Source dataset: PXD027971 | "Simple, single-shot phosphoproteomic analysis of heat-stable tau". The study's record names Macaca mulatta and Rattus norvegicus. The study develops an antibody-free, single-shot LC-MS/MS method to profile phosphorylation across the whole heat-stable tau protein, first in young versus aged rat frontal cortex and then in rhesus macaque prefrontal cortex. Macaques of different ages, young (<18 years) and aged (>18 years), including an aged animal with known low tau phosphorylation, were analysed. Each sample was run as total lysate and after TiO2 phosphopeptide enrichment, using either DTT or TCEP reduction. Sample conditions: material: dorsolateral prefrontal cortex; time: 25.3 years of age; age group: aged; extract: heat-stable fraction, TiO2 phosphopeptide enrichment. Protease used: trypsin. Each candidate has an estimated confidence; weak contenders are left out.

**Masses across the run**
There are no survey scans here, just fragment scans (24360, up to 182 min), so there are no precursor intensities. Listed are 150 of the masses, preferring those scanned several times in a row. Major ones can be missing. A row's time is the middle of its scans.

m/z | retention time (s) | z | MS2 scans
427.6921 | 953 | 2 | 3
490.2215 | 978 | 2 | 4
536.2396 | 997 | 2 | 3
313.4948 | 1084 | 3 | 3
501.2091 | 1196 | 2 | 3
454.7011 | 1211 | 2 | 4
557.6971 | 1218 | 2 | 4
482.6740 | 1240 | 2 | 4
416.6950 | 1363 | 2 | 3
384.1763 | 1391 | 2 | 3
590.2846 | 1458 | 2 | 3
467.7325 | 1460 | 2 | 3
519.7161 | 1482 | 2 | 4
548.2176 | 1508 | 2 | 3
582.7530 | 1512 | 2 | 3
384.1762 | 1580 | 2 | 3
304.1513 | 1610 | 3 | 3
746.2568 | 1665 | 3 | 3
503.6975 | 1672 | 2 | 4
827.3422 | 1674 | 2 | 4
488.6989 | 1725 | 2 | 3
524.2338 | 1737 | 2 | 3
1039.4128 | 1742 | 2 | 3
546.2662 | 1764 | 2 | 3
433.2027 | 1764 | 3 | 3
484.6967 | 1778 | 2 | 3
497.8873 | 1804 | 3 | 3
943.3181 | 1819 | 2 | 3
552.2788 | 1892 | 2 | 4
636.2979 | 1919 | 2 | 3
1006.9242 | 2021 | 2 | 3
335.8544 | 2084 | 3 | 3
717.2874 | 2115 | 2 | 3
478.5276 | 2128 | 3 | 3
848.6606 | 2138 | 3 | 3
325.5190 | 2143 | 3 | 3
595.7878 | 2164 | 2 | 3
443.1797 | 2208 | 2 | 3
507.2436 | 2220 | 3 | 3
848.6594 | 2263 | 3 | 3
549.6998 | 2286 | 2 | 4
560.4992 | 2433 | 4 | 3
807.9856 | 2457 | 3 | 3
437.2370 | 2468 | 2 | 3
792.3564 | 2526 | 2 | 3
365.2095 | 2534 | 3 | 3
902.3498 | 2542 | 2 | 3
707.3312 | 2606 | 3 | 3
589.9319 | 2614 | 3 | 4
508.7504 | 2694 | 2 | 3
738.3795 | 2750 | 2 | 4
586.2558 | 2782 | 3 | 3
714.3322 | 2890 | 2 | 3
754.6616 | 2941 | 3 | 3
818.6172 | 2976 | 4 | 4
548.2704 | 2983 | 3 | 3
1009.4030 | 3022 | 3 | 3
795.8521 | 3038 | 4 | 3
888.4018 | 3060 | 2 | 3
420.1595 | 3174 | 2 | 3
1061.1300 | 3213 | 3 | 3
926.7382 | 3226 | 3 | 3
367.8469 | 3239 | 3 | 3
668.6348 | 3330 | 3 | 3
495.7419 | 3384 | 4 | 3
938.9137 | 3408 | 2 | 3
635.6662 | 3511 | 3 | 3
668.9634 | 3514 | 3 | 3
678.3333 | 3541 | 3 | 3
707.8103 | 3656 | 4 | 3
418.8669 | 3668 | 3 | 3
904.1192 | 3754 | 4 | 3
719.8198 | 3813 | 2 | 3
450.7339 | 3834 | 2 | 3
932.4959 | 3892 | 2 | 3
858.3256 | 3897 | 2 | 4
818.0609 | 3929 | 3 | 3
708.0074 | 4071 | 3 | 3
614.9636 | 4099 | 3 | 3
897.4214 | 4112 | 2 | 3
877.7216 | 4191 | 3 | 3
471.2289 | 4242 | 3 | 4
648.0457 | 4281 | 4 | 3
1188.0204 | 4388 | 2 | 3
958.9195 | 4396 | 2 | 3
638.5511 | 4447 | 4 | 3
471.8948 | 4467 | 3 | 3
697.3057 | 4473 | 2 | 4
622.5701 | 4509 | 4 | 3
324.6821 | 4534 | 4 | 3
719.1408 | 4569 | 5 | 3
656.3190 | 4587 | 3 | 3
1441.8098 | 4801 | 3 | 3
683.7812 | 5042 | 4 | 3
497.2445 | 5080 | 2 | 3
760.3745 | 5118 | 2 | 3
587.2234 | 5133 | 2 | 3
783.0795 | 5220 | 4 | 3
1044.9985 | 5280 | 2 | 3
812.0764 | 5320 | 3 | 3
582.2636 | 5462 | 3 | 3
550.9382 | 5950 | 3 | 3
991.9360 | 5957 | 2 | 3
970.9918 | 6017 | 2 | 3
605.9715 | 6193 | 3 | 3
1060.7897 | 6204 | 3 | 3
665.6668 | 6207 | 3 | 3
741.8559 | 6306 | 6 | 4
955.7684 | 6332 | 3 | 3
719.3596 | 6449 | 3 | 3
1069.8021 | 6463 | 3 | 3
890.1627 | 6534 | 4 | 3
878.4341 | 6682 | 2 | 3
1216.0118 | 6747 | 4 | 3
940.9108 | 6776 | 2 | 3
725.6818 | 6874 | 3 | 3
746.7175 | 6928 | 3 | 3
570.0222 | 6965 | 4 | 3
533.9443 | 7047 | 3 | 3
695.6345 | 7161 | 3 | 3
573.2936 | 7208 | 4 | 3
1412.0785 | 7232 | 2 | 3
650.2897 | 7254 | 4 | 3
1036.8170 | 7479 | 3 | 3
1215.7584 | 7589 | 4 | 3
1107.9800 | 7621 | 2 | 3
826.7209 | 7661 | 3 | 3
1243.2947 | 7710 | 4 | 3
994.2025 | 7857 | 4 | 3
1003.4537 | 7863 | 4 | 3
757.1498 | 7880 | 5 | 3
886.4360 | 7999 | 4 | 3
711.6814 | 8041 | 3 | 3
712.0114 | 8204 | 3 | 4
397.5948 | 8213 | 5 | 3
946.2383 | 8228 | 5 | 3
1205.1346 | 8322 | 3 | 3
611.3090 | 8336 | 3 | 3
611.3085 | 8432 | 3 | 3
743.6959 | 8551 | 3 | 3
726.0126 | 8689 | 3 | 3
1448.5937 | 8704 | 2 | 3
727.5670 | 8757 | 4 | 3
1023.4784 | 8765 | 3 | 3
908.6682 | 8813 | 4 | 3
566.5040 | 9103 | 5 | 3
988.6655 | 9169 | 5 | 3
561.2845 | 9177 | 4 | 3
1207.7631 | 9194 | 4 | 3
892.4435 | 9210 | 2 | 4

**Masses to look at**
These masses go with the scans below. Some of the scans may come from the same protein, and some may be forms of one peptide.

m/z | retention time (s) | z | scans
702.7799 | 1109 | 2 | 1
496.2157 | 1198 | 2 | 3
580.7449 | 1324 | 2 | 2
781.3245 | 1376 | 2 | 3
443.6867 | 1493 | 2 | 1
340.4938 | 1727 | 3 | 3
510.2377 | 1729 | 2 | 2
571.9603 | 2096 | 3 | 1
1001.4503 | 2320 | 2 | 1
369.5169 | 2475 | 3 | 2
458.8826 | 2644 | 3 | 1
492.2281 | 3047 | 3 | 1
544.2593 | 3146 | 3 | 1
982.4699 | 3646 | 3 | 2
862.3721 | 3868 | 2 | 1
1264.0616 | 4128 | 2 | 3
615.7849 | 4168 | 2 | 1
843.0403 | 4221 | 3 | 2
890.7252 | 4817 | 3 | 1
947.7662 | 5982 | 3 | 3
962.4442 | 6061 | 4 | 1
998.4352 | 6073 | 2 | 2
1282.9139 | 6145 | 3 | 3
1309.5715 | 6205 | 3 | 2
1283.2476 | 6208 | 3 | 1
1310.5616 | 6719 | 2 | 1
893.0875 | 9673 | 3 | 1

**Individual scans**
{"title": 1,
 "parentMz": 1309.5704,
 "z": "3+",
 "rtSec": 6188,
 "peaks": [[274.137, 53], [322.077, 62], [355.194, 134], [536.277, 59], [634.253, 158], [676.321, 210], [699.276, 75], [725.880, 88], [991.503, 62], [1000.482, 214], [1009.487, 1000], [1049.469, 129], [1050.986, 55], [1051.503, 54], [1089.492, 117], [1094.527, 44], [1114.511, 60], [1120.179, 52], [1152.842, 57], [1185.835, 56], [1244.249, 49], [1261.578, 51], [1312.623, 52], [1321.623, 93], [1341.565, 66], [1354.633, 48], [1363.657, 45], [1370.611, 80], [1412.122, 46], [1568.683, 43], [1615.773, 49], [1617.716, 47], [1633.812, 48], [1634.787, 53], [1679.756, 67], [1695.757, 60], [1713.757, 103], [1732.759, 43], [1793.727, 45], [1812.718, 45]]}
Assigned peaks:
676.321: y6
1049.469: y17++
1370.611: y23++
1568.683: y26++ +SKT(ph)
274.137: b3 +ATT
1000.482: y17-H3PO4++
1094.527: y19-H3PO4++
1321.623: y23-H3PO4++
1412.122: y24-H3PO4++
355.194: b4-H2O
1089.492: b11-H3PO4
634.253: b12-NH3++
1812.718: b17-NH3
322.077: int(PGS(ph))
First choice: ATTVPGS(ph)PSKT(ph)PEEVSTPPEEDRLYLQT(ph)PTSSER (prob. 25%) or ATTVPGS(ph)PSKT(ph)PEEVST(ph)PPEEDRLYLQTPTSSER (prob. 25%) or ATTVPGS(ph)PSKT(ph)PEEVS(ph)TPPEEDRLYLQTPTSSER (prob. 5%)
The fragments leave the site open.
Protein: Ankyrin 2 (ANK2, F7H4E8), if the peptide is right

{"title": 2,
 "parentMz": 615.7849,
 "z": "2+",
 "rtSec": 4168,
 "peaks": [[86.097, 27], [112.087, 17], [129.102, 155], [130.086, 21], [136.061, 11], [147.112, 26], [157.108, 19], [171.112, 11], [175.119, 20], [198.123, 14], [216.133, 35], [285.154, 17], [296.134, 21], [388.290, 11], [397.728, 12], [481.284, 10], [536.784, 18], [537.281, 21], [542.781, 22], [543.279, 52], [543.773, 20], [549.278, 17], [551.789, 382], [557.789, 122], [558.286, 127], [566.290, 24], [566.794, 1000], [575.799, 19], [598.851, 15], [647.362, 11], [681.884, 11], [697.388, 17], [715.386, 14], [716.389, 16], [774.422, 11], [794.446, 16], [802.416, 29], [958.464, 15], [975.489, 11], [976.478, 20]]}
Assigned peaks:
175.119: y1 +R
481.284: b5
715.386: b7 +SF
802.416: b8 +S
157.108: y1-H2O
976.478: y10-H3PO4
697.388: b7-H2O
958.464: b10-H3PO4
774.422: a8
566.794: precursor-H3PO4++
86.097: imm. L/I
112.087: imm. R-NH3
First choice: RGGPISFSS(ph)SR (prob. 55%) or RGGPISFSSS(ph)R (prob. 35%) or RGGPISFS(ph)SSR (prob. 5%)
The fragments leave the site open.
Protein: Myosin-10 (MYH10, A0A5F7ZJP4)

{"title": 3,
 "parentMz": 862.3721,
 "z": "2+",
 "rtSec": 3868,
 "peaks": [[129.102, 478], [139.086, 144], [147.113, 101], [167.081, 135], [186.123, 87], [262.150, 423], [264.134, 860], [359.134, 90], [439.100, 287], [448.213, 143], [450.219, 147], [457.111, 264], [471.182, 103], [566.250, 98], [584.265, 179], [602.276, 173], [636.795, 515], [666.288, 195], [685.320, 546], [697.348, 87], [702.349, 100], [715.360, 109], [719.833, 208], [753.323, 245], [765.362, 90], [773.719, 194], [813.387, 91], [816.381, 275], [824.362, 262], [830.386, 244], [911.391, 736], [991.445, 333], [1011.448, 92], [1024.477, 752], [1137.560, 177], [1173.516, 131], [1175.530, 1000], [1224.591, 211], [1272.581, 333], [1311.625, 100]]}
Assigned peaks:
147.113: y1 +K
450.219: y4 +SSE
666.288: y6 +SE
753.323: y7 +S
824.362: y8 +A
911.391: y9 +S
1024.477: y10 +L
1137.560: y11 +I
1224.591: y12 +S
1311.625: y13 +S
129.102: y1-H2O
602.276: b7-H3PO4
715.360: b8-H3PO4
First choice: TGS(ph)SSSILSASSESSEK (prob. 30%) or TGSS(ph)SSILSASSESSEK (prob. 30%) or T(ph)GSSSSILSASSESSEK (prob. 25%)
The fragments leave the site open.
Protein: Adenomatous polyposis coli protein (EGK_16751, G7MVJ3)

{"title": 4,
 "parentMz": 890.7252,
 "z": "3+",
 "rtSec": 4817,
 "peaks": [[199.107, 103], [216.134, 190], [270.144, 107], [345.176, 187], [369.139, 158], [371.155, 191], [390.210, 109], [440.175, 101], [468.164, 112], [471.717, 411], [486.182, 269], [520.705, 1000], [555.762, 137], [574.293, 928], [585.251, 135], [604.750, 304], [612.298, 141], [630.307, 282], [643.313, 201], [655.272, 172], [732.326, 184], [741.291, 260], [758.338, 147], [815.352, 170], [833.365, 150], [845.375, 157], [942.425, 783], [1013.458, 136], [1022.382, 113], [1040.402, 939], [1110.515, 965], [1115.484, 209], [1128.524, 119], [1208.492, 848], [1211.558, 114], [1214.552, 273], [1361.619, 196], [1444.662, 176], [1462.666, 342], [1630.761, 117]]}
Assigned peaks:
390.210: y3 +SQR
574.293: y5 +PS
741.291: y6 +S(ph)
1040.402: y9 +PSD
520.705: y9++
1208.492: y11 +PA
604.750: y11++
655.272: y12++ +T
216.134: b2 +SK
345.176: b3 +E
630.307: b6 +PST
1115.484: b11
1214.552: b12 +V
1361.619: b13 +F
1462.666: b14 +T
1630.761: b16 +PA
643.313: y6-H3PO4
758.338: y7-H3PO4
845.375: y8-H3PO4
942.425: y9-H3PO4
471.717: y9-H3PO4++
1013.458: y10-H3PO4
1110.515: y11-H3PO4
555.762: y11-H3PO4++
1211.558: y12-H3PO4
199.107: b2-NH3
612.298: b6-H2O
1444.662: b14-H2O
270.144: int(TPA)
371.155: int(PGTD)
486.182: int(PGTDD)
585.251: int(PGTDDV)
First choice: SKEPSTPGTDDVFTPAPSDS(ph)PSSQR (prob. 99%)
Protein: Sodium/hydrogen exchanger (SLC9A1, H9FYP5)

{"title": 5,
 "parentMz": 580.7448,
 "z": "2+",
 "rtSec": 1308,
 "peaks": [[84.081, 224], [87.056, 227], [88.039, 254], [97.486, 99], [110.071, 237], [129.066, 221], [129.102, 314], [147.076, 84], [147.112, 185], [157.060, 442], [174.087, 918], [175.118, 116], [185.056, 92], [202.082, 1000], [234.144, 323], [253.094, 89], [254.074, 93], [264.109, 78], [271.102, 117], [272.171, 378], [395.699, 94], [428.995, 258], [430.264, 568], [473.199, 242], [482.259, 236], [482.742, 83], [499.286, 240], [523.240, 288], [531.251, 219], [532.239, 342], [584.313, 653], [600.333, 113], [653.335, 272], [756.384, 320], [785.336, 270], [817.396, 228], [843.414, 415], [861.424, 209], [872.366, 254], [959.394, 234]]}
Assigned peaks:
147.112: y1 +K
234.144: y2 +S
430.264: y4 +PV
785.336: y7 +STS(ph)
872.366: y8 +S
959.394: y9 +S
202.082: b2 +NS
129.102: y1-H2O
499.286: y5-H3PO4
600.333: y6-H3PO4
861.424: y9-H3PO4
185.056: b2-NH3
271.102: b3-H2O
87.056: a1
174.087: a2
84.081: imm. K-NH3
First choice: NSSSSTS(ph)PVSK (prob. 95%)
Protein: Adenomatous polyposis coli protein (EGK_16751, G7MVJ3)

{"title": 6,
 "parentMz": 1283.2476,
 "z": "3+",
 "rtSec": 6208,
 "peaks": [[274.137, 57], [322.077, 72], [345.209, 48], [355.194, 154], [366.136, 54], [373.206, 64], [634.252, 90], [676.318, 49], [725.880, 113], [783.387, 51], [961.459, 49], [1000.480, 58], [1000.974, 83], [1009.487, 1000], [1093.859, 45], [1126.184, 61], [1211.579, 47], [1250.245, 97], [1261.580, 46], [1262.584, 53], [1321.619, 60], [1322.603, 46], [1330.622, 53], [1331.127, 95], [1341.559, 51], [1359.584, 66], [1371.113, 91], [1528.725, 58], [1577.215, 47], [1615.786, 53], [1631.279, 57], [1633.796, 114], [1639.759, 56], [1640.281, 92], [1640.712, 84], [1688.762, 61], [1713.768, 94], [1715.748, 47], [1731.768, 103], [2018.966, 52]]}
Assigned peaks:
676.318: y6
725.880: y12++
783.387: y13++ +D
1009.487: y17++
1577.215: y27++
274.137: b3 +ATT
373.206: b4 +V
1000.480: y17-H2O++
1000.974: y17-NH3++
1321.619: y23-H3PO4++
1688.762: y30-H3PO4++
355.194: b4-H2O
1731.768: b17-H3PO4
345.209: a4
1250.245: precursor-H3PO4+++
322.077: int(PGS(ph))
634.252: int(PGS(ph)PSK)
First choice: ATTVPGS(ph)PSKTPEEVST(ph)PPEEDRLYLQTPTSSER via the M+1 peak (prob. 40%) or ATTVPGS(ph)PSKT(ph)PEEVSTPPEEDRLYLQTPTSSER via the M+1 peak (prob. 20%) or ATTVPGS(ph)PS(ph)KTPEEVSTPPEEDRLYLQTPTSSER via the M+1 peak (prob. 10%) or ATTVPGS(ph)PSKTPEEVS(ph)TPPEEDRLYLQTPTSSER via the M+1 peak (prob. 10%)
The fragments leave the site open.
Protein: Ankyrin 2 (ANK2, F7H4E8)

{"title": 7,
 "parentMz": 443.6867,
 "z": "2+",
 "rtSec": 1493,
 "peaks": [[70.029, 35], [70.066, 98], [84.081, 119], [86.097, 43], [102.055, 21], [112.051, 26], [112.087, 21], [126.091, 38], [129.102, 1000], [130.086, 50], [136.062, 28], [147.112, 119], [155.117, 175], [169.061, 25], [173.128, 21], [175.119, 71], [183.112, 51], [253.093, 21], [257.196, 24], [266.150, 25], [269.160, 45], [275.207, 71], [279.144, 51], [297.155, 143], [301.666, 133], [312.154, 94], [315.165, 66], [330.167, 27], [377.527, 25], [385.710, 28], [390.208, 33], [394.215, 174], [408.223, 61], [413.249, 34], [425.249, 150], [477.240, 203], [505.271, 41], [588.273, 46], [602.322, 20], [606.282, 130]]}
Assigned peaks:
175.119: y1 +R
390.208: y3 +SQ
477.240: y4 +S
606.282: y5 +E
588.273: y5-H2O
183.112: b2-H3PO4
312.154: b3-H3PO4
253.093: a2
86.097: imm. L/I
102.055: imm. E
112.087: imm. R-NH3
First choice: S(ph)LESSQR (prob. 90%)
Protein: Disks large-associated protein 1 (Dlgap1, P97836, Rattus norvegicus)

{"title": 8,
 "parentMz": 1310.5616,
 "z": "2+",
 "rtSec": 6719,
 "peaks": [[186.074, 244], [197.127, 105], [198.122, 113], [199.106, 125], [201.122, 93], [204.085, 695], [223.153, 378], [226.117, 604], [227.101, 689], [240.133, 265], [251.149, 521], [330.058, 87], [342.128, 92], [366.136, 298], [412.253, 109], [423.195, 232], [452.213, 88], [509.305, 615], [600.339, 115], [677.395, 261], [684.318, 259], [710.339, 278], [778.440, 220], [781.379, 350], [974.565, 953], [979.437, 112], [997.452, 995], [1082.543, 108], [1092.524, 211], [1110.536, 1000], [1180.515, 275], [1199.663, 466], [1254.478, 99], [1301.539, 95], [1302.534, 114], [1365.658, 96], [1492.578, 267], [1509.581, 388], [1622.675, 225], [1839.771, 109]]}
Assigned peaks:
1254.478: y10
1509.581: y13 +PSA
1622.675: y14 +L
251.149: b2 +HL
423.195: b4 +GD
710.339: b7 +SSL
781.379: b8 +A
997.452: b10 +TD
1110.536: b11 +L
1365.658: b14 +PSA
1492.578: y13-NH3
979.437: b10-H2O
1092.524: b11-H2O
223.153: a2
1082.543: a11
1301.539: precursor-NH3++
201.122: int(SL)
First choice: HLGDSSLATDLPSAKDDFEEDNNE via the M+1 peak (prob. 90%)
Protein: Ankyrin 2 (ANK2, F7H4E8)

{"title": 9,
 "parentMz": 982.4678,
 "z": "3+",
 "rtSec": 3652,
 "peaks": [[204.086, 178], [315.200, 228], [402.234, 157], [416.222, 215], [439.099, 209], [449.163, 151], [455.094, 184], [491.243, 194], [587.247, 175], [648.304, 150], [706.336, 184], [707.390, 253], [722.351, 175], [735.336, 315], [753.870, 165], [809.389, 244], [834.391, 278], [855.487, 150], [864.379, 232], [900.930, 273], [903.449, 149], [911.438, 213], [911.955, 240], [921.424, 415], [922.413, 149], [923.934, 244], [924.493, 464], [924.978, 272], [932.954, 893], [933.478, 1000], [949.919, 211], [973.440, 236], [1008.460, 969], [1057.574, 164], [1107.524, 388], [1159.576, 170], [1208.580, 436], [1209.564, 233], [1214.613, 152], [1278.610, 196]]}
Assigned peaks:
491.243: y5
706.336: y7 +TN
834.391: y9 +GA
921.424: y10 +S
1008.460: y11 +S
1107.524: y12 +V
1208.580: y13 +T
855.487: b7
First choice: KIKENEIS(ph)PTNSTSQTVSSGATNGAESK (prob. 60%) or KIKENEISPTNS(ph)TSQTVSSGATNGAESK (prob. 10%) or KIKENEISPTNSTS(ph)QTVSSGATNGAESK (prob. 5%) or KIKENEISPT(ph)NSTSQTVSSGATNGAESK (prob. 5%)
The fragments leave the site open.
Protein: Adenomatous polyposis coli protein (EGK_16751, G7MVJ3)

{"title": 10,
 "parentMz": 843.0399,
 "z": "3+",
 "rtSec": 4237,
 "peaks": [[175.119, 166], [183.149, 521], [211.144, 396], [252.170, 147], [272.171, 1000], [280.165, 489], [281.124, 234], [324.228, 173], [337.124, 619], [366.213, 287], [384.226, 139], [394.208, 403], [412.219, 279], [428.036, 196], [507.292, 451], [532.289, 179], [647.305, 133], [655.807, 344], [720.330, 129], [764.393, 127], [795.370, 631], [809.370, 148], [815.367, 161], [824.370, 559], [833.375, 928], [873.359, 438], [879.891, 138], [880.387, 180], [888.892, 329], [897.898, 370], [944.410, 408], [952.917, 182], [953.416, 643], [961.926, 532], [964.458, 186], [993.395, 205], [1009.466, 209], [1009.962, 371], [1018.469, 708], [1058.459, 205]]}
Assigned peaks:
175.119: y1 +R
272.171: y2 +P
655.807: y11++
720.330: y12++ +E
833.375: y14++ +PE
897.898: y15++ +E
961.926: y16++ +Q
1018.469: y17++ +I
824.370: y14-H2O++
888.892: y15-H2O++
952.917: y16-H2O++
953.416: y16-NH3++
1009.466: y17-H2O++
1009.962: y17-NH3++
281.124: b4-H3PO4
394.208: b5-H3PO4
507.292: b6-H3PO4
764.393: b8-H3PO4
183.149: int(PI-CO)
211.144: int(PI)
324.228: int(PII)
First choice: GGS(ph)PIIQEPEEPSEHREESSPR (prob. 90%)
Protein: Ankyrin 2 (ANK2, F7H4E8)

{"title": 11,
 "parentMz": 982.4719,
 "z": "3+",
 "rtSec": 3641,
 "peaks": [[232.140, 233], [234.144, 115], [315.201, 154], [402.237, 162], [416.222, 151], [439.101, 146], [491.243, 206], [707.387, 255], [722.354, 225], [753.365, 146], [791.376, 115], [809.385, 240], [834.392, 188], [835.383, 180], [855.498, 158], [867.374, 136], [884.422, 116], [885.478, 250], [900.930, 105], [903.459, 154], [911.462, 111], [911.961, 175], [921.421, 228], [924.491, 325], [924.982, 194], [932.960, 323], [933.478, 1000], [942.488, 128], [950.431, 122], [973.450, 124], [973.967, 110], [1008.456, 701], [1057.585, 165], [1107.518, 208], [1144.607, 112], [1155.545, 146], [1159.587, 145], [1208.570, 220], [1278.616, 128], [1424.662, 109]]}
Assigned peaks:
234.144: y2 +SK
491.243: y5 +GAE
834.392: y9
921.421: y10 +S
1008.456: y11 +S
1107.518: y12 +V
1208.570: y13 +T
855.498: b7
First choice: KIKENEIS(ph)PTNSTSQTVSSGATNGAESK (prob. 50%) or KIKENEISPTNS(ph)TSQTVSSGATNGAESK (prob. 10%) or KIKENEISPTNSTS(ph)QTVSSGATNGAESK (prob. 10%) or KIKENEISPTNST(ph)SQTVSSGATNGAESK (prob. 5%)
The fragments leave the site open.
Protein: Adenomatous polyposis coli protein (EGK_16751, G7MVJ3)

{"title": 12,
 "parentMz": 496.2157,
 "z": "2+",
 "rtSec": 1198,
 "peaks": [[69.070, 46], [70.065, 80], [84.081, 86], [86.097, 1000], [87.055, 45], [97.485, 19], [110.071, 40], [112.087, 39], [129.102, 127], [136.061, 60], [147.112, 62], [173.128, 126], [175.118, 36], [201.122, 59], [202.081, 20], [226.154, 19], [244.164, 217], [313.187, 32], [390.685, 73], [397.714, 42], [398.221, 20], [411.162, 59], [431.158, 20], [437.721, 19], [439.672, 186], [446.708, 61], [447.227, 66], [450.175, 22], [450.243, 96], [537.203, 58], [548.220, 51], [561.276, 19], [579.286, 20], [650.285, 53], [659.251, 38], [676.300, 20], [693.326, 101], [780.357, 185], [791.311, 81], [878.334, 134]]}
Assigned peaks:
147.112: y1 +K
244.164: y2 +P
411.162: y3 +S(ph)
548.220: y4 +H
791.311: y6 +NE
878.334: y7 +S
439.672: y7++
201.122: b2 +IS
129.102: y1-H2O
226.154: y2-H2O
313.187: y3-H3PO4
450.243: y4-H3PO4
579.286: y5-H3PO4
659.251: y5-H2O
693.326: y6-H3PO4
780.357: y7-H3PO4
390.685: y7-H3PO4++
431.158: y7-NH3++
650.285: b6-H3PO4
173.128: a2
447.227: precursor-H3PO4++
202.081: int(SN)
70.065: imm. P
84.081: imm. K-NH3
86.097: imm. L/I
87.055: imm. N
110.071: imm. H
First choice: ISNEHS(ph)PK (prob. 99%)
Protein: Disks large-associated protein 1 (Dlgap1, P97836, Rattus norvegicus)

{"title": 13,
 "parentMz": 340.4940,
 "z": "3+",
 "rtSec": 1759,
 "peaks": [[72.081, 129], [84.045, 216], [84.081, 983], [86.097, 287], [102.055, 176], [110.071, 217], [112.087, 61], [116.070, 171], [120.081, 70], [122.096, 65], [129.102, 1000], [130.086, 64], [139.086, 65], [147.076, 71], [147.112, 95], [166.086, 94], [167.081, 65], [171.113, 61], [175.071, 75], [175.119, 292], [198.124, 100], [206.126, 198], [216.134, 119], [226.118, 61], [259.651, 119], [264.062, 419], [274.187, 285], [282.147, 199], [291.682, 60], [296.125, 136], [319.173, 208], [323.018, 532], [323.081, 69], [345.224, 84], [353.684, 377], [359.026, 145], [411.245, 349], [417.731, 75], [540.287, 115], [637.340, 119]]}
Assigned peaks:
175.119: y1 +R
274.187: y2 +V
411.245: y3 +H
206.126: y3++
540.287: y4 +E
637.340: y5 +P
319.173: y5++
216.134: b2 +SK
353.684: y6-H3PO4++
417.731: y7-H3PO4++
198.124: b2-H2O
72.081: imm. V
84.045: imm. E-H2O
84.081: imm. K-NH3
102.055: imm. E
110.071: imm. H
112.087: imm. R-NH3
First choice: SKS(ph)PEHVR (prob. 99%)
Protein: Protocadherin-19 (PCDH19, F7FX79)

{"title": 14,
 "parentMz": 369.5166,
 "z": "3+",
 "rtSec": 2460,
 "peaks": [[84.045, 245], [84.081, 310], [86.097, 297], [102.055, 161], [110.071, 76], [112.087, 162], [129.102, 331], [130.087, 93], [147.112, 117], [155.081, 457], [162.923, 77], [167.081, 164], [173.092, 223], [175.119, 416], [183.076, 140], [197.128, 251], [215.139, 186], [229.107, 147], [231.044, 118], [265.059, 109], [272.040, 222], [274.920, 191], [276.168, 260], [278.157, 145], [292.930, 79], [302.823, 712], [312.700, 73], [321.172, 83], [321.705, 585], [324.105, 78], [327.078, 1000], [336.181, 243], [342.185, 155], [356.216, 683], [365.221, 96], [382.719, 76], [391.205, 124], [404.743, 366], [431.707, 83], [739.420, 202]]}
Assigned peaks:
175.119: y1 +R
321.705: y5++
302.823: y7+++ +PS(ph)
312.700: y5-H2O++
356.216: y6-H3PO4++
404.743: y7-H3PO4++
183.076: b2-H2O
102.055: a1
173.092: a2
84.045: imm. E-H2O
86.097: imm. L/I
112.087: imm. R-NH3
First choice: EAPS(ph)PTLRR (prob. 98%)
Protein: Adenomatous polyposis coli protein (EGK_16751, G7MVJ3)

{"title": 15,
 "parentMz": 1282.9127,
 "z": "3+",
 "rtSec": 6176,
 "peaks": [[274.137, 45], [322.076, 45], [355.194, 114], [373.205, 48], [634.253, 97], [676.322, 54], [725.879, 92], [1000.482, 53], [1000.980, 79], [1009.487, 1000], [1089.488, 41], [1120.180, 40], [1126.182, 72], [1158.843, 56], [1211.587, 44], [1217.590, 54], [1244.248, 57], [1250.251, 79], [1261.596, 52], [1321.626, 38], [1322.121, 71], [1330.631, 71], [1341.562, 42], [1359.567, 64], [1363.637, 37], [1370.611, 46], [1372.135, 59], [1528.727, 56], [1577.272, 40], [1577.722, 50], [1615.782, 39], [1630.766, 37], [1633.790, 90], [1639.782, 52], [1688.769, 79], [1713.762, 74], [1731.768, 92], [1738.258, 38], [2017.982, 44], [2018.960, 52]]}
Assigned peaks:
676.322: y6
725.879: y12++
2017.982: y17
1009.487: y17++
1370.611: y23++
274.137: b3 +ATT
373.205: b4 +V
1000.482: y17-H2O++
1000.980: y17-NH3++
1321.626: y23-H3PO4++
1372.135: y24-H3PO4++
1688.769: y30-H3PO4++
355.194: b4-H2O
1089.488: b11-H2O
1731.768: b17-H3PO4
1250.251: precursor-H3PO4+++
322.076: int(PGS(ph))
634.253: int(PGS(ph)PSK)
1322.121: y23-H3PO4++ isotope
First choice: ATTVPGS(ph)PSKTPEEVST(ph)PPEEDRLYLQTPTSSER (prob. 25%) or ATTVPGS(ph)PSKT(ph)PEEVSTPPEEDRLYLQTPTSSER (prob. 15%) or ATTVPGSPS(ph)KTPEEVST(ph)PPEEDRLYLQTPTSSER (prob. 5%) or ATTVPGS(ph)PSKTPEEVS(ph)TPPEEDRLYLQTPTSSER (prob. 5%)
The fragments leave the site open.
Protein: Ankyrin 2 (ANK2, F7H4E8), if the peptide is right

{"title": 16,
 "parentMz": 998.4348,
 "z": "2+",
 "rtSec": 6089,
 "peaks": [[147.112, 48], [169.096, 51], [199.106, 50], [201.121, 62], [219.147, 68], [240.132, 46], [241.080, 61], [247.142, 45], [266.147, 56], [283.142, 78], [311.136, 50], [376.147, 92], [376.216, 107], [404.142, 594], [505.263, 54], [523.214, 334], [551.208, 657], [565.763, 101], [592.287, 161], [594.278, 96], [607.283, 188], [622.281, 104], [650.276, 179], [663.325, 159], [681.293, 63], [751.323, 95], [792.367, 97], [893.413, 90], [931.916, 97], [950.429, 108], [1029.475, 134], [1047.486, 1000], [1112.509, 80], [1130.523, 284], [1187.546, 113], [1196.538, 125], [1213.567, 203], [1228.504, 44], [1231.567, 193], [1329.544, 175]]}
Assigned peaks:
147.112: y1 +K
376.216: y3 +TQ
592.287: y5 +SE
663.325: y6 +A
792.367: y7 +E
893.413: y8 +T
950.429: y9 +G
1047.486: y10 +P
1228.504: y11 +T(ph)
1329.544: y12 +T
1029.475: y10-H2O
1130.523: y11-H3PO4
565.763: y11-H3PO4++
1231.567: y12-H3PO4
241.080: b2-NH3
404.142: b3-NH3
551.208: b4-NH3
650.276: b5-NH3
751.323: b6-NH3
201.121: int(VT)
219.147: int(FV-CO)
247.142: int(FV)
283.142: int(YF-CO)
311.136: int(YF)
First choice: QEYFVTT(ph)PGTEASETQK (prob. 99%)
Protein: Ankyrin 2 (ANK2, F7H4E8)

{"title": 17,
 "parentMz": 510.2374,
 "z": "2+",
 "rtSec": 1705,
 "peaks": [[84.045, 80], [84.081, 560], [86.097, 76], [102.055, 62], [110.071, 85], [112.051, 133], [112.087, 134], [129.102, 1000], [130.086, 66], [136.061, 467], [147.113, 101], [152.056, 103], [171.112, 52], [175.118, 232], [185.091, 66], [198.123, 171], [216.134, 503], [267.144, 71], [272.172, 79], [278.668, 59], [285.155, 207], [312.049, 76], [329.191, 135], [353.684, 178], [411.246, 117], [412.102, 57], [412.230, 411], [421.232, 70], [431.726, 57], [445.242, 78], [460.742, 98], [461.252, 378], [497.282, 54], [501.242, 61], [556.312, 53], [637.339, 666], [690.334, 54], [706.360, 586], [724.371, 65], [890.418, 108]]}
Same neutral mass as scan 13, in a different charge state. The peaks in common include scan 13's b2, y1, y3 and y5.
Assigned peaks:
175.118: y1 +R
411.246: y3 +HV
637.339: y5 +PE
216.134: b2 +SK
706.360: y6-H3PO4
353.684: y6-H3PO4++
198.123: b2-H2O
285.155: b3-H3PO4
461.252: precursor-H3PO4++
84.045: imm. E-H2O
84.081: imm. K-NH3
102.055: imm. E
110.071: imm. H
112.087: imm. R-NH3
First choice: SKS(ph)PEHVR (prob. 98%)
Protein: Protocadherin-19 (PCDH19, F7FX79)

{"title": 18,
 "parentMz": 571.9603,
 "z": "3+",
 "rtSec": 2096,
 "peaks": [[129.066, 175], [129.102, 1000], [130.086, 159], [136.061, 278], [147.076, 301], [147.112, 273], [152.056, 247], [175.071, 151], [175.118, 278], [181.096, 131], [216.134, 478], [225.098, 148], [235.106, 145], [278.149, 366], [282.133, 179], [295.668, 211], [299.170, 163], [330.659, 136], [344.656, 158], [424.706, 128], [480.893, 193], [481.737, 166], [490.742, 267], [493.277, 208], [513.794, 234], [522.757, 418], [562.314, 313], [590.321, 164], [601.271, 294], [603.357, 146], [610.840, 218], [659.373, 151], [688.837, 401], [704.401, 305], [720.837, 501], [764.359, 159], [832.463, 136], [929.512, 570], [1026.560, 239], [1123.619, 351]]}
Assigned peaks:
175.118: y1 +R
603.357: y5
704.401: y6 +T
832.463: y7 +Q
929.512: y8 +P
1026.560: y9 +P
1123.619: y10 +P
562.314: y10++
610.840: y11++ +P
216.134: b2 +SK
344.656: b6++
299.170: b3-H3PO4
493.277: b5-H3PO4
295.668: b6-H3PO4++
First choice: SKT(ph)PPPPPQTAQTKR (prob. 80%) or S(ph)KTPPPPPQTAQTKR (prob. 20%)
The fragments leave the site open.
Protein: Adenomatous polyposis coli protein (EGK_16751, G7MVJ3)

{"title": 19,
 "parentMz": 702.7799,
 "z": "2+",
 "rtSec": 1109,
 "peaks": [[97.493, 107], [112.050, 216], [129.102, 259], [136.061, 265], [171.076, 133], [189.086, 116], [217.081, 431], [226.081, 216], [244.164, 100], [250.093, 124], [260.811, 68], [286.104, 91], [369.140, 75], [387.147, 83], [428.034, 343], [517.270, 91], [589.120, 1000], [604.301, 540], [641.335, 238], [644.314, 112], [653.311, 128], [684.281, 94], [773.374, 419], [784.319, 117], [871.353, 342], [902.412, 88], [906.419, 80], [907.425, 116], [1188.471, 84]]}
Assigned peaks:
244.164: y2 +PK
784.319: y7
871.353: y8 +S
1188.471: y11 +STE
217.081: b2 +TD
129.102: y1-H2O
773.374: y8-H3PO4
902.412: y9-H3PO4
286.104: b3-H2O
387.147: b4-H2O
189.086: a2
First choice: TDSTESSGTQS(ph)PK (prob. 70%) or TDSTESS(ph)GTQSPK (prob. 10%) or TDSTESSGT(ph)QSPK (prob. 10%)
The fragments leave the site open.
Protein: Adenomatous polyposis coli protein (EGK_16751, G7MVJ3)

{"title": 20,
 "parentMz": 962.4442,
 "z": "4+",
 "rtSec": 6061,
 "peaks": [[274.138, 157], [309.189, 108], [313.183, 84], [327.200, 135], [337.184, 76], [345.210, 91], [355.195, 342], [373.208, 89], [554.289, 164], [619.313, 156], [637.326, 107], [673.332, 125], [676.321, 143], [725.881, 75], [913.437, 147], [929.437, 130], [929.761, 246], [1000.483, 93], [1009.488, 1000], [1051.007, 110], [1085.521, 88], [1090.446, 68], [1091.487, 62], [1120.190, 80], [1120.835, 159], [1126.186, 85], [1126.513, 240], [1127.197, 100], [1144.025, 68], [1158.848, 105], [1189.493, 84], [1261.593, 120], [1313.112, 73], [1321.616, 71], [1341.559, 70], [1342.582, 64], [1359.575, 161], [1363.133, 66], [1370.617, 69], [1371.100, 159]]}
Assigned peaks:
676.321: y6
725.881: y12++
1009.488: y17++
673.332: y17+++
1370.617: y23++
1126.513: y29+++
1158.848: y30+++ +P
274.138: b3 +ATT
373.208: b4 +V
1000.483: y17-H2O++
1051.007: y18-H3PO4++
1091.487: y18-NH3++
1313.112: y22-H2O++
1321.616: y23-H3PO4++
355.195: b4-H2O
345.210: a4
309.189: int(KTP-H2O)
327.200: int(KTP)
First choice: ATTVPGS(ph)PSKTPEEVST(ph)PPEEDRLYLQTPTSSER (prob. 25%) or ATTVPGS(ph)PSKTPEEVSTPPEEDRLYLQT(ph)PTSSER (prob. 10%) or ATTVPGSPSKT(ph)PEEVST(ph)PPEEDRLYLQTPTSSER (prob. 5%) or ATTVPGSPS(ph)KTPEEVST(ph)PPEEDRLYLQTPTSSER (prob. 5%)
The fragments leave the site open.
Protein: Ankyrin 2 (ANK2, F7H4E8), if the peptide is right

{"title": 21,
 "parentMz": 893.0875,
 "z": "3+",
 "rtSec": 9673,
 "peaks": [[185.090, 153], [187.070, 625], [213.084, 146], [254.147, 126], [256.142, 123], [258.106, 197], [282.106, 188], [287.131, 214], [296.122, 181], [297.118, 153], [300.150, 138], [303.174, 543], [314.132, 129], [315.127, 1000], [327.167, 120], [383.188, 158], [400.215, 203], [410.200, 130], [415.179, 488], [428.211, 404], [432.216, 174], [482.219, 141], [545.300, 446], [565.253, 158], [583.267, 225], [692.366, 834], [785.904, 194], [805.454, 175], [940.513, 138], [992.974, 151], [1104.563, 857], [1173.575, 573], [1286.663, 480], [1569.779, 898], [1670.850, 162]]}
Assigned peaks:
303.174: y2 +QR
432.216: y3 +E
545.300: y4 +L
692.366: y5 +F
805.454: y6 +L
1104.563: y9 +PDS
315.127: b4
428.211: b5 +I
1173.575: y10-H3PO4
1286.663: y11-H3PO4
1569.779: y13-H3PO4
1670.850: y14-H3PO4
297.118: b4-H2O
410.200: b5-H2O
287.131: a4
400.215: a5
185.090: int(PS)
187.070: int(GE)
213.084: int(PD)
258.106: int(EQ)
296.122: int(PSE-H2O)
300.150: int(GEI)
314.132: int(PSE)
415.179: int(PSET)
482.219: int(PAPSE)
583.267: int(PAPSET)
First choice: GAGEIPAPSETPWLS(ph)PDSLFLEQR (prob. 99%)
Protein: Zinc finger and SCAN domain containing 18 (ZSCAN18, F7B3F1)

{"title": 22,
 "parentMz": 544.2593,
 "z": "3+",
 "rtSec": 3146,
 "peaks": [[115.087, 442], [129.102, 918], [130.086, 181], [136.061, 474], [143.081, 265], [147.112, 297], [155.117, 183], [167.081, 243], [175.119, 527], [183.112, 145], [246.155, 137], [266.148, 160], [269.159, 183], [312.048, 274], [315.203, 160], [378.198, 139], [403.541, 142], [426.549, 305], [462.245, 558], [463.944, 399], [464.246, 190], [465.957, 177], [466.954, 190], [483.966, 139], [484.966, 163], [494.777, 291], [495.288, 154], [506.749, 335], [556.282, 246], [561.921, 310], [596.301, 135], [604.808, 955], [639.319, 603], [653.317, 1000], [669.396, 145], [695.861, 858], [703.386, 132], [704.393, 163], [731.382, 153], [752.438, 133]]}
Assigned peaks:
175.119: y1 +R
378.198: y6++
506.749: y8++ +QE
556.282: y9++ +V
604.808: y10++ +P
143.081: b2 +AA
596.301: y10-NH3++
639.319: y11-H3PO4++
695.861: y12-H3PO4++
731.382: y13-H3PO4++
115.087: a2
First choice: AALS(ph)PVQEHETGRR (prob. 99%)
Protein: Microtubule-associated serine/threonine-protein kinase 1 (Mast1, Q810W7, Rattus norvegicus)

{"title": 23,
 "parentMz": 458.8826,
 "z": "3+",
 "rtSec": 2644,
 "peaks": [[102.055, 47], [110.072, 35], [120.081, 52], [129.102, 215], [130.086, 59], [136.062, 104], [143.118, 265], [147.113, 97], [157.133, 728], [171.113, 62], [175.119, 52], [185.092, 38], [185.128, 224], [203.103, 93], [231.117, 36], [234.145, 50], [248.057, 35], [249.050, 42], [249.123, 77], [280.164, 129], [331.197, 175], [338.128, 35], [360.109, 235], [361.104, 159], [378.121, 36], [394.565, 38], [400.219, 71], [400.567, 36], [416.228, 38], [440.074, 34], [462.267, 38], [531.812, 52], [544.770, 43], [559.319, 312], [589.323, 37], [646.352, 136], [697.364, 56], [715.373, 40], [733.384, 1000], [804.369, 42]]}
Assigned peaks:
147.113: y1 +K
234.145: y2 +S
331.197: y3 +P
171.113: b2 +AV
129.102: y1-H2O
130.086: y1-NH3
400.219: y4-H3PO4
143.118: a2
102.055: imm. E
120.081: imm. F
First choice: AVEFSSGAKS(ph)PSK (prob. 75%) or AVEFS(ph)SGAKSPSK (prob. 5%) or AVEFSS(ph)GAKSPSK (prob. 5%)
The fragments leave the site open.
Protein: Adenomatous polyposis coli protein (EGK_16751, G7MVJ3)
Another precursor seems to contribute: AISSPTVSR [z=2] - y1 175.119, b2 185.128, y4 462.267, y5 559.319, y6 646.352, y7 733.384

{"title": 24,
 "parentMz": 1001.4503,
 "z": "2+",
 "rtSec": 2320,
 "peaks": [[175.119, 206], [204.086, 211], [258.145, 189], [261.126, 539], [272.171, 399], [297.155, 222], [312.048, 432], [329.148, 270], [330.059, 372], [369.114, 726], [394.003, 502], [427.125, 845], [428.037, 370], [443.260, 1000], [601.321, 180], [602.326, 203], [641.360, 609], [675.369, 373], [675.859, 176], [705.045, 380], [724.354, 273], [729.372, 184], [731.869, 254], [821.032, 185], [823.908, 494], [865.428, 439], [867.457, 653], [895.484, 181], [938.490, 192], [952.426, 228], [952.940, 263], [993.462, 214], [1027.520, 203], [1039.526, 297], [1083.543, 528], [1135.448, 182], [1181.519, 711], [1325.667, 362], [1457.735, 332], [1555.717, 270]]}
Assigned peaks:
443.260: y4
641.360: y6 +PT
867.457: y8 +PE
938.490: y9 +A
1325.667: y13
731.869: y14++ +H
823.908: y16++ +PS
1135.448: b11
258.145: y2-NH3
865.428: y17-H3PO4++
297.155: int(PAQ)
First choice: SST(ph)PSHGQTTAPEPTPAQK (prob. 80%) or S(ph)STPSHGQTTAPEPTPAQK (prob. 10%)
The fragments leave the site open.
Protein: B-cell CLL/lymphoma 9 protein (BCL9, F7D4Z2)

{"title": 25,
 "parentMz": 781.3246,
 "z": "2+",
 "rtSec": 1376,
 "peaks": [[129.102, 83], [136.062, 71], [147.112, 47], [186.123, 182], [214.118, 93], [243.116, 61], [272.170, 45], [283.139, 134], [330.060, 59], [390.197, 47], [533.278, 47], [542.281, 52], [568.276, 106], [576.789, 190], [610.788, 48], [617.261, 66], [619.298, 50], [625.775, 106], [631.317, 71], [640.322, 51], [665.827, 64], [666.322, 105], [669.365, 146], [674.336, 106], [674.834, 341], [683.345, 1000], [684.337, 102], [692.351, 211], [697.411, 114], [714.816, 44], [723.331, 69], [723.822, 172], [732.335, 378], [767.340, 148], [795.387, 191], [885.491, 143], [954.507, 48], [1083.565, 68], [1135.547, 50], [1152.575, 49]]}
Assigned peaks:
147.112: y1 +K
390.197: y3 +NE
885.491: y7
214.118: b2 +NV
129.102: y1-H2O
954.507: y8-H3PO4
1083.565: y9-H3PO4
542.281: y9-H3PO4++
625.775: y10-H3PO4++
283.139: b3-H3PO4
186.123: a2
732.335: precursor-H3PO4++
First choice: NVS(ph)ES(ph)PNRKNEK (prob. 99%)
Protein: peptidylprolyl isomerase (PPIG, I0FWH0)

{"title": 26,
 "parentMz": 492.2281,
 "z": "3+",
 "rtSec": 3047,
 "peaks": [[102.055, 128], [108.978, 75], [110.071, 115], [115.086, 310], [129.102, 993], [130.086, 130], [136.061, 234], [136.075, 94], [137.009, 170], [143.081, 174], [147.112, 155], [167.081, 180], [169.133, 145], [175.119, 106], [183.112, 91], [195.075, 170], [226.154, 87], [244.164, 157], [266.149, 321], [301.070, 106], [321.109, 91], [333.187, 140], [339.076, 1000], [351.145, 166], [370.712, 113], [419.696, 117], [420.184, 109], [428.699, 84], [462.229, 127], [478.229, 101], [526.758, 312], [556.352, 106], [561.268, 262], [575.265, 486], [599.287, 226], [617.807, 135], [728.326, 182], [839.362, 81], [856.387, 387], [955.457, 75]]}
Relative to scan 22, the neutral mass is about 156.09 Da lighter. Recurring here: that scan's b2 and y1. Moved by the same mass, divided by the ion's charge: scan 22's y8++ to 428.699 (y7++ here), y9++ to 478.229 (y8++ here), y10++ to 526.758 (y9++ here).
Assigned peaks:
175.119: y1 +R
333.187: y3 +TG
462.229: y4 +E
599.287: y5 +H
728.326: y6 +E
856.387: y7 +Q
428.699: y7++
955.457: y8 +V
478.229: y8++
526.758: y9++ +P
143.081: b2 +AA
839.362: y7-NH3
419.696: y7-H2O++
420.184: y7-NH3++
561.268: y10-H3PO4++
617.807: y11-H3PO4++
115.086: a2
102.055: imm. E
110.071: imm. H
First choice: AALS(ph)PVQEHETGR (prob. 99%)
Protein: Microtubule-associated serine/threonine-protein kinase 1 (Mast1, Q810W7, Rattus norvegicus)

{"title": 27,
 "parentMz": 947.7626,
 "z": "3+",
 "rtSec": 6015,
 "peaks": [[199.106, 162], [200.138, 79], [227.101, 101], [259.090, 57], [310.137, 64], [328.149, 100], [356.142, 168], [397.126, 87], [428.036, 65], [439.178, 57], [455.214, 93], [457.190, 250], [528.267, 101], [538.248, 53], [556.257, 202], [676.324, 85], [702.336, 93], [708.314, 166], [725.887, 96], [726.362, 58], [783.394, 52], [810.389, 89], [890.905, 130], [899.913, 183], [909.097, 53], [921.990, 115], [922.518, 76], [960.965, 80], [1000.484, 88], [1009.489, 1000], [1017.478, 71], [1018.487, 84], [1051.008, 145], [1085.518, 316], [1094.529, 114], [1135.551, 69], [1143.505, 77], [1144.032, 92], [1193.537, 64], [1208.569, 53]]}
Assigned peaks:
676.324: y6
725.887: y12++
783.394: y13++ +D
960.965: y16++ +PEE
1009.489: y17++ +P
1143.505: y19++ +ST(ph)
199.106: b2 +TP
328.149: b3 +E
457.190: b4 +E
556.257: b5 +V
1000.484: y17-H2O++
1051.008: y18-H3PO4++
1094.529: y19-H3PO4++
1208.569: y21-H3PO4++
310.137: b3-H2O
439.178: b4-H2O
538.248: b5-H2O
528.267: a5
227.101: int(PE)
259.090: int(EE)
356.142: int(PEE)
455.214: int(PEEV)
First choice: TPEEVST(ph)PPEEDRLYLQTPTSSER (prob. 90%)
Protein: Ankyrin 2 (ANK2, F7H4E8)

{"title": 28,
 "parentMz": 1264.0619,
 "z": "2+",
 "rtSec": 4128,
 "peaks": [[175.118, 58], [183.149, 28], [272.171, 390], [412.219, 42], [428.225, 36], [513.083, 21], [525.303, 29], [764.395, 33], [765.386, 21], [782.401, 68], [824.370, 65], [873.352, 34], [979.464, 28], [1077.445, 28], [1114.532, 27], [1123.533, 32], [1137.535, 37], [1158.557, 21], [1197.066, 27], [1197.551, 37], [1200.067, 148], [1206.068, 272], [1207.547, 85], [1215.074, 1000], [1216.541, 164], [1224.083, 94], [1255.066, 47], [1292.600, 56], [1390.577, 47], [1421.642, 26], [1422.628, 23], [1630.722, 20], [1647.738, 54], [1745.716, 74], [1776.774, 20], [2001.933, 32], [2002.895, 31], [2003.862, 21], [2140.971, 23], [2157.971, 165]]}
Assigned peaks:
175.118: y1 +R
272.171: y2 +P
1077.445: y8
1390.577: y11 +PSE
1745.716: y14 +PEE
873.352: y14++
412.219: b5
525.303: b6 +I
782.401: b8 +QE
1137.535: b11 +PEE
2001.933: b18
428.225: y4-H3PO4
979.464: y8-H3PO4
1292.600: y11-H3PO4
1421.642: y12-H3PO4
1647.738: y14-H3PO4
824.370: y14-H3PO4++
1776.774: y15-H3PO4
1114.532: y19-H3PO4++
764.395: b8-H2O
765.386: b8-NH3
2157.971: b20-H3PO4
1215.074: precursor-H3PO4++
1255.066: precursor-H2O++
First choice: GGSPIIQEPEEPSEHREESS(ph)PR (prob. 95%)
Protein: Ankyrin 2 (ANK2, F7H4E8)

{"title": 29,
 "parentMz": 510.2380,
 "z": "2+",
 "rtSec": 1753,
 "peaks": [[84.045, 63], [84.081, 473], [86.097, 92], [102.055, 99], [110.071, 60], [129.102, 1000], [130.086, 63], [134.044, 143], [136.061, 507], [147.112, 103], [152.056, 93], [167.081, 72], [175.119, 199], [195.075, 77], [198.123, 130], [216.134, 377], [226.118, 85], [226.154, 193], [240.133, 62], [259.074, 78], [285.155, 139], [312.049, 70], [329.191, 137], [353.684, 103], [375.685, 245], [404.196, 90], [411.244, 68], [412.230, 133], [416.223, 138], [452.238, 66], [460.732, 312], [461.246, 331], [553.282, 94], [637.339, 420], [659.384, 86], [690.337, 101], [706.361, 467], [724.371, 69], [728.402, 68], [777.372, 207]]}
The same precursor as scan 17. The peaks in common include scan 17's b2, y1, y3 and y5.
Assigned peaks:
175.119: y1 +R
411.244: y3 +HV
637.339: y5 +PE
216.134: b2 +SK
706.361: y6-H3PO4
353.684: y6-H3PO4++
198.123: b2-H2O
285.155: b3-H3PO4
461.246: precursor-H3PO4++
84.045: imm. E-H2O
84.081: imm. K-NH3
102.055: imm. E
110.071: imm. H
First choice: SKS(ph)PEHVR (prob. 95%)
Protein: Protocadherin-19 (PCDH19, F7FX79)

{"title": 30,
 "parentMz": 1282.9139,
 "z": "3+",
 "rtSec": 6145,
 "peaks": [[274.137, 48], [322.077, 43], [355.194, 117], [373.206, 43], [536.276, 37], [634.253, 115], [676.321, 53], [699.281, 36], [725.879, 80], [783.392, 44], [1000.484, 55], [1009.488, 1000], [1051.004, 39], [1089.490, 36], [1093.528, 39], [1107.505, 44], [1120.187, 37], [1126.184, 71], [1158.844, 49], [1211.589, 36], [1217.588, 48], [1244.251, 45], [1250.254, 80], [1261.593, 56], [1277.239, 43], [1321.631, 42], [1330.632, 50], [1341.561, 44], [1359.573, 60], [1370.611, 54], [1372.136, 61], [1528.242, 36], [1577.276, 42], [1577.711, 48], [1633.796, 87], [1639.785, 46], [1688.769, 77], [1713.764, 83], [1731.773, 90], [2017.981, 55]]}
Relative to scan 27, this peptide measures about 1005.45 Da heavier. Recurring here: scan 27's y6, y12++, y13++ and y17++.
Assigned peaks:
676.321: y6
725.879: y12++
783.392: y13++ +D
2017.981: y17
1009.488: y17++
1370.611: y23++
274.137: b3 +ATT
373.206: b4 +V
1107.505: b11
1000.484: y17-H2O++
1051.004: y18-H3PO4++
1321.631: y23-H3PO4++
1372.136: y24-H3PO4++
1528.242: y27-H3PO4++
1688.769: y30-H3PO4++
355.194: b4-H2O
1089.490: b11-H2O
1731.773: b17-H3PO4
1577.711: b28-NH3++
1250.254: precursor-H3PO4+++
1277.239: precursor-NH3+++
322.077: int(PGS(ph))
634.253: int(PGS(ph)PSK)
First choice: ATTVPGS(ph)PSKTPEEVST(ph)PPEEDRLYLQTPTSSER (prob. 80%)
Protein: Ankyrin 2 (ANK2, F7H4E8), if the peptide is right

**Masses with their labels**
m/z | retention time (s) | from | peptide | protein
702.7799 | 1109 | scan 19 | TDSTESSGTQS(ph)PK (site uncertain) | Adenomatous polyposis coli protein (G7MVJ3)
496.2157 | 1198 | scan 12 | ISNEHS(ph)PK | Dlgap1
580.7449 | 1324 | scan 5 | NSSSSTS(ph)PVSK | Adenomatous polyposis coli protein (G7MVJ3)
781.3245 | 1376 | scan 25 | NVS(ph)ES(ph)PNRKNEK | PPIG
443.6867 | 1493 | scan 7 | S(ph)LESSQR | Dlgap1
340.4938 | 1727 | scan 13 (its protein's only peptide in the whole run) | SKS(ph)PEHVR | PCDH19 (rests on one peptide)
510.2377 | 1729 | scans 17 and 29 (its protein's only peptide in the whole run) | SKS(ph)PEHVR | PCDH19 (rests on one peptide)
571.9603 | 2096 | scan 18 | SKT(ph)PPPPPQTAQTKR (site uncertain) | Adenomatous polyposis coli protein (G7MVJ3)
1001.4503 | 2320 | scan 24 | SST(ph)PSHGQTTAPEPTPAQK (site uncertain) | BCL9
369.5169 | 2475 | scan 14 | EAPS(ph)PTLRR | Adenomatous polyposis coli protein (G7MVJ3)
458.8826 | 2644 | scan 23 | AVEFSSGAKS(ph)PSK (site uncertain) | Adenomatous polyposis coli protein (G7MVJ3)
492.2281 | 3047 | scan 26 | AALS(ph)PVQEHETGR | Mast1
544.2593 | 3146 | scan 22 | AALS(ph)PVQEHETGRR | Mast1
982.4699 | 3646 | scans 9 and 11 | KIKENEIS(ph)PTNSTSQTVSSGATNGAESK (site uncertain) | Adenomatous polyposis coli protein (G7MVJ3)
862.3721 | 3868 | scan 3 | TGS(ph)SSSILSASSESSEK (site uncertain) | Adenomatous polyposis coli protein (G7MVJ3)
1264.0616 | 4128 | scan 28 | GGSPIIQEPEEPSEHREESS(ph)PR | ANK2
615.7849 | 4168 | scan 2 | RGGPISFSS(ph)SR (site uncertain) | MYH10
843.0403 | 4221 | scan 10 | GGS(ph)PIIQEPEEPSEHREESSPR | ANK2
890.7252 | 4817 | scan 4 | SKEPSTPGTDDVFTPAPSDS(ph)PSSQR | SLC9A1
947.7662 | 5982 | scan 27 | TPEEVST(ph)PPEEDRLYLQTPTSSER | ANK2
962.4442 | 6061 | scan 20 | ATTVPGS(ph)PSKTPEEVST(ph)PPEEDRLYLQTPTSSER (only a guess) | ANK2, if the peptide is right
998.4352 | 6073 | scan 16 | QEYFVTT(ph)PGTEASETQK | ANK2
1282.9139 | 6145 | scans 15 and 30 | ATTVPGS(ph)PSKTPEEVST(ph)PPEEDRLYLQTPTSSER (uncertain) | ANK2, if the peptide is right
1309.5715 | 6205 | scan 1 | ATTVPGS(ph)PSKT(ph)PEEVSTPPEEDRLYLQT(ph)PTSSER (only a guess) | ANK2, if the peptide is right
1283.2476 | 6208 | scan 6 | ATTVPGS(ph)PSKTPEEVST(ph)PPEEDRLYLQTPTSSER via the M+1 peak (site uncertain) | ANK2
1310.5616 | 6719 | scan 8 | HLGDSSLATDLPSAKDDFEEDNNE via the M+1 peak | ANK2
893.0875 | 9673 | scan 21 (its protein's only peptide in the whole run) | GAGEIPAPSETPWLS(ph)PDSLFLEQR | ZSCAN18 (rests on one peptide)

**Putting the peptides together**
- Scans 3, 5, 9, 11, 14, 18, 19 and 23: 7 peptides of Adenomatous polyposis coli protein (EGK_16751, G7MVJ3). These scans cover residues 1445-1457, 1530-1544, 2333-2343, 2541-2549, 2662-2678, 2709-2736 and 2914-2926 of its 2937 residues.
- Scans 6, 8, 10, 16, 27 and 28: 5 peptides of Ankyrin 2 (ANK2, F7H4E8). These scans cover residues 3766-3838 and 4022-4045 of its 4045 residues. Scans 1, 15, 20 and 30 may belong here too.
- Scans 7 and 12: 2 peptides of Disks large-associated protein 1 (Dlgap1, P97836, Rattus norvegicus). These scans cover residues 398-405 and 947-953 of its 992 residues.
- Scans 22 and 26: 2 peptides of Microtubule-associated serine/threonine-protein kinase 1 (Mast1, Q810W7, Rattus norvegicus). These scans cover residues 1411-1424 of its 1570 residues.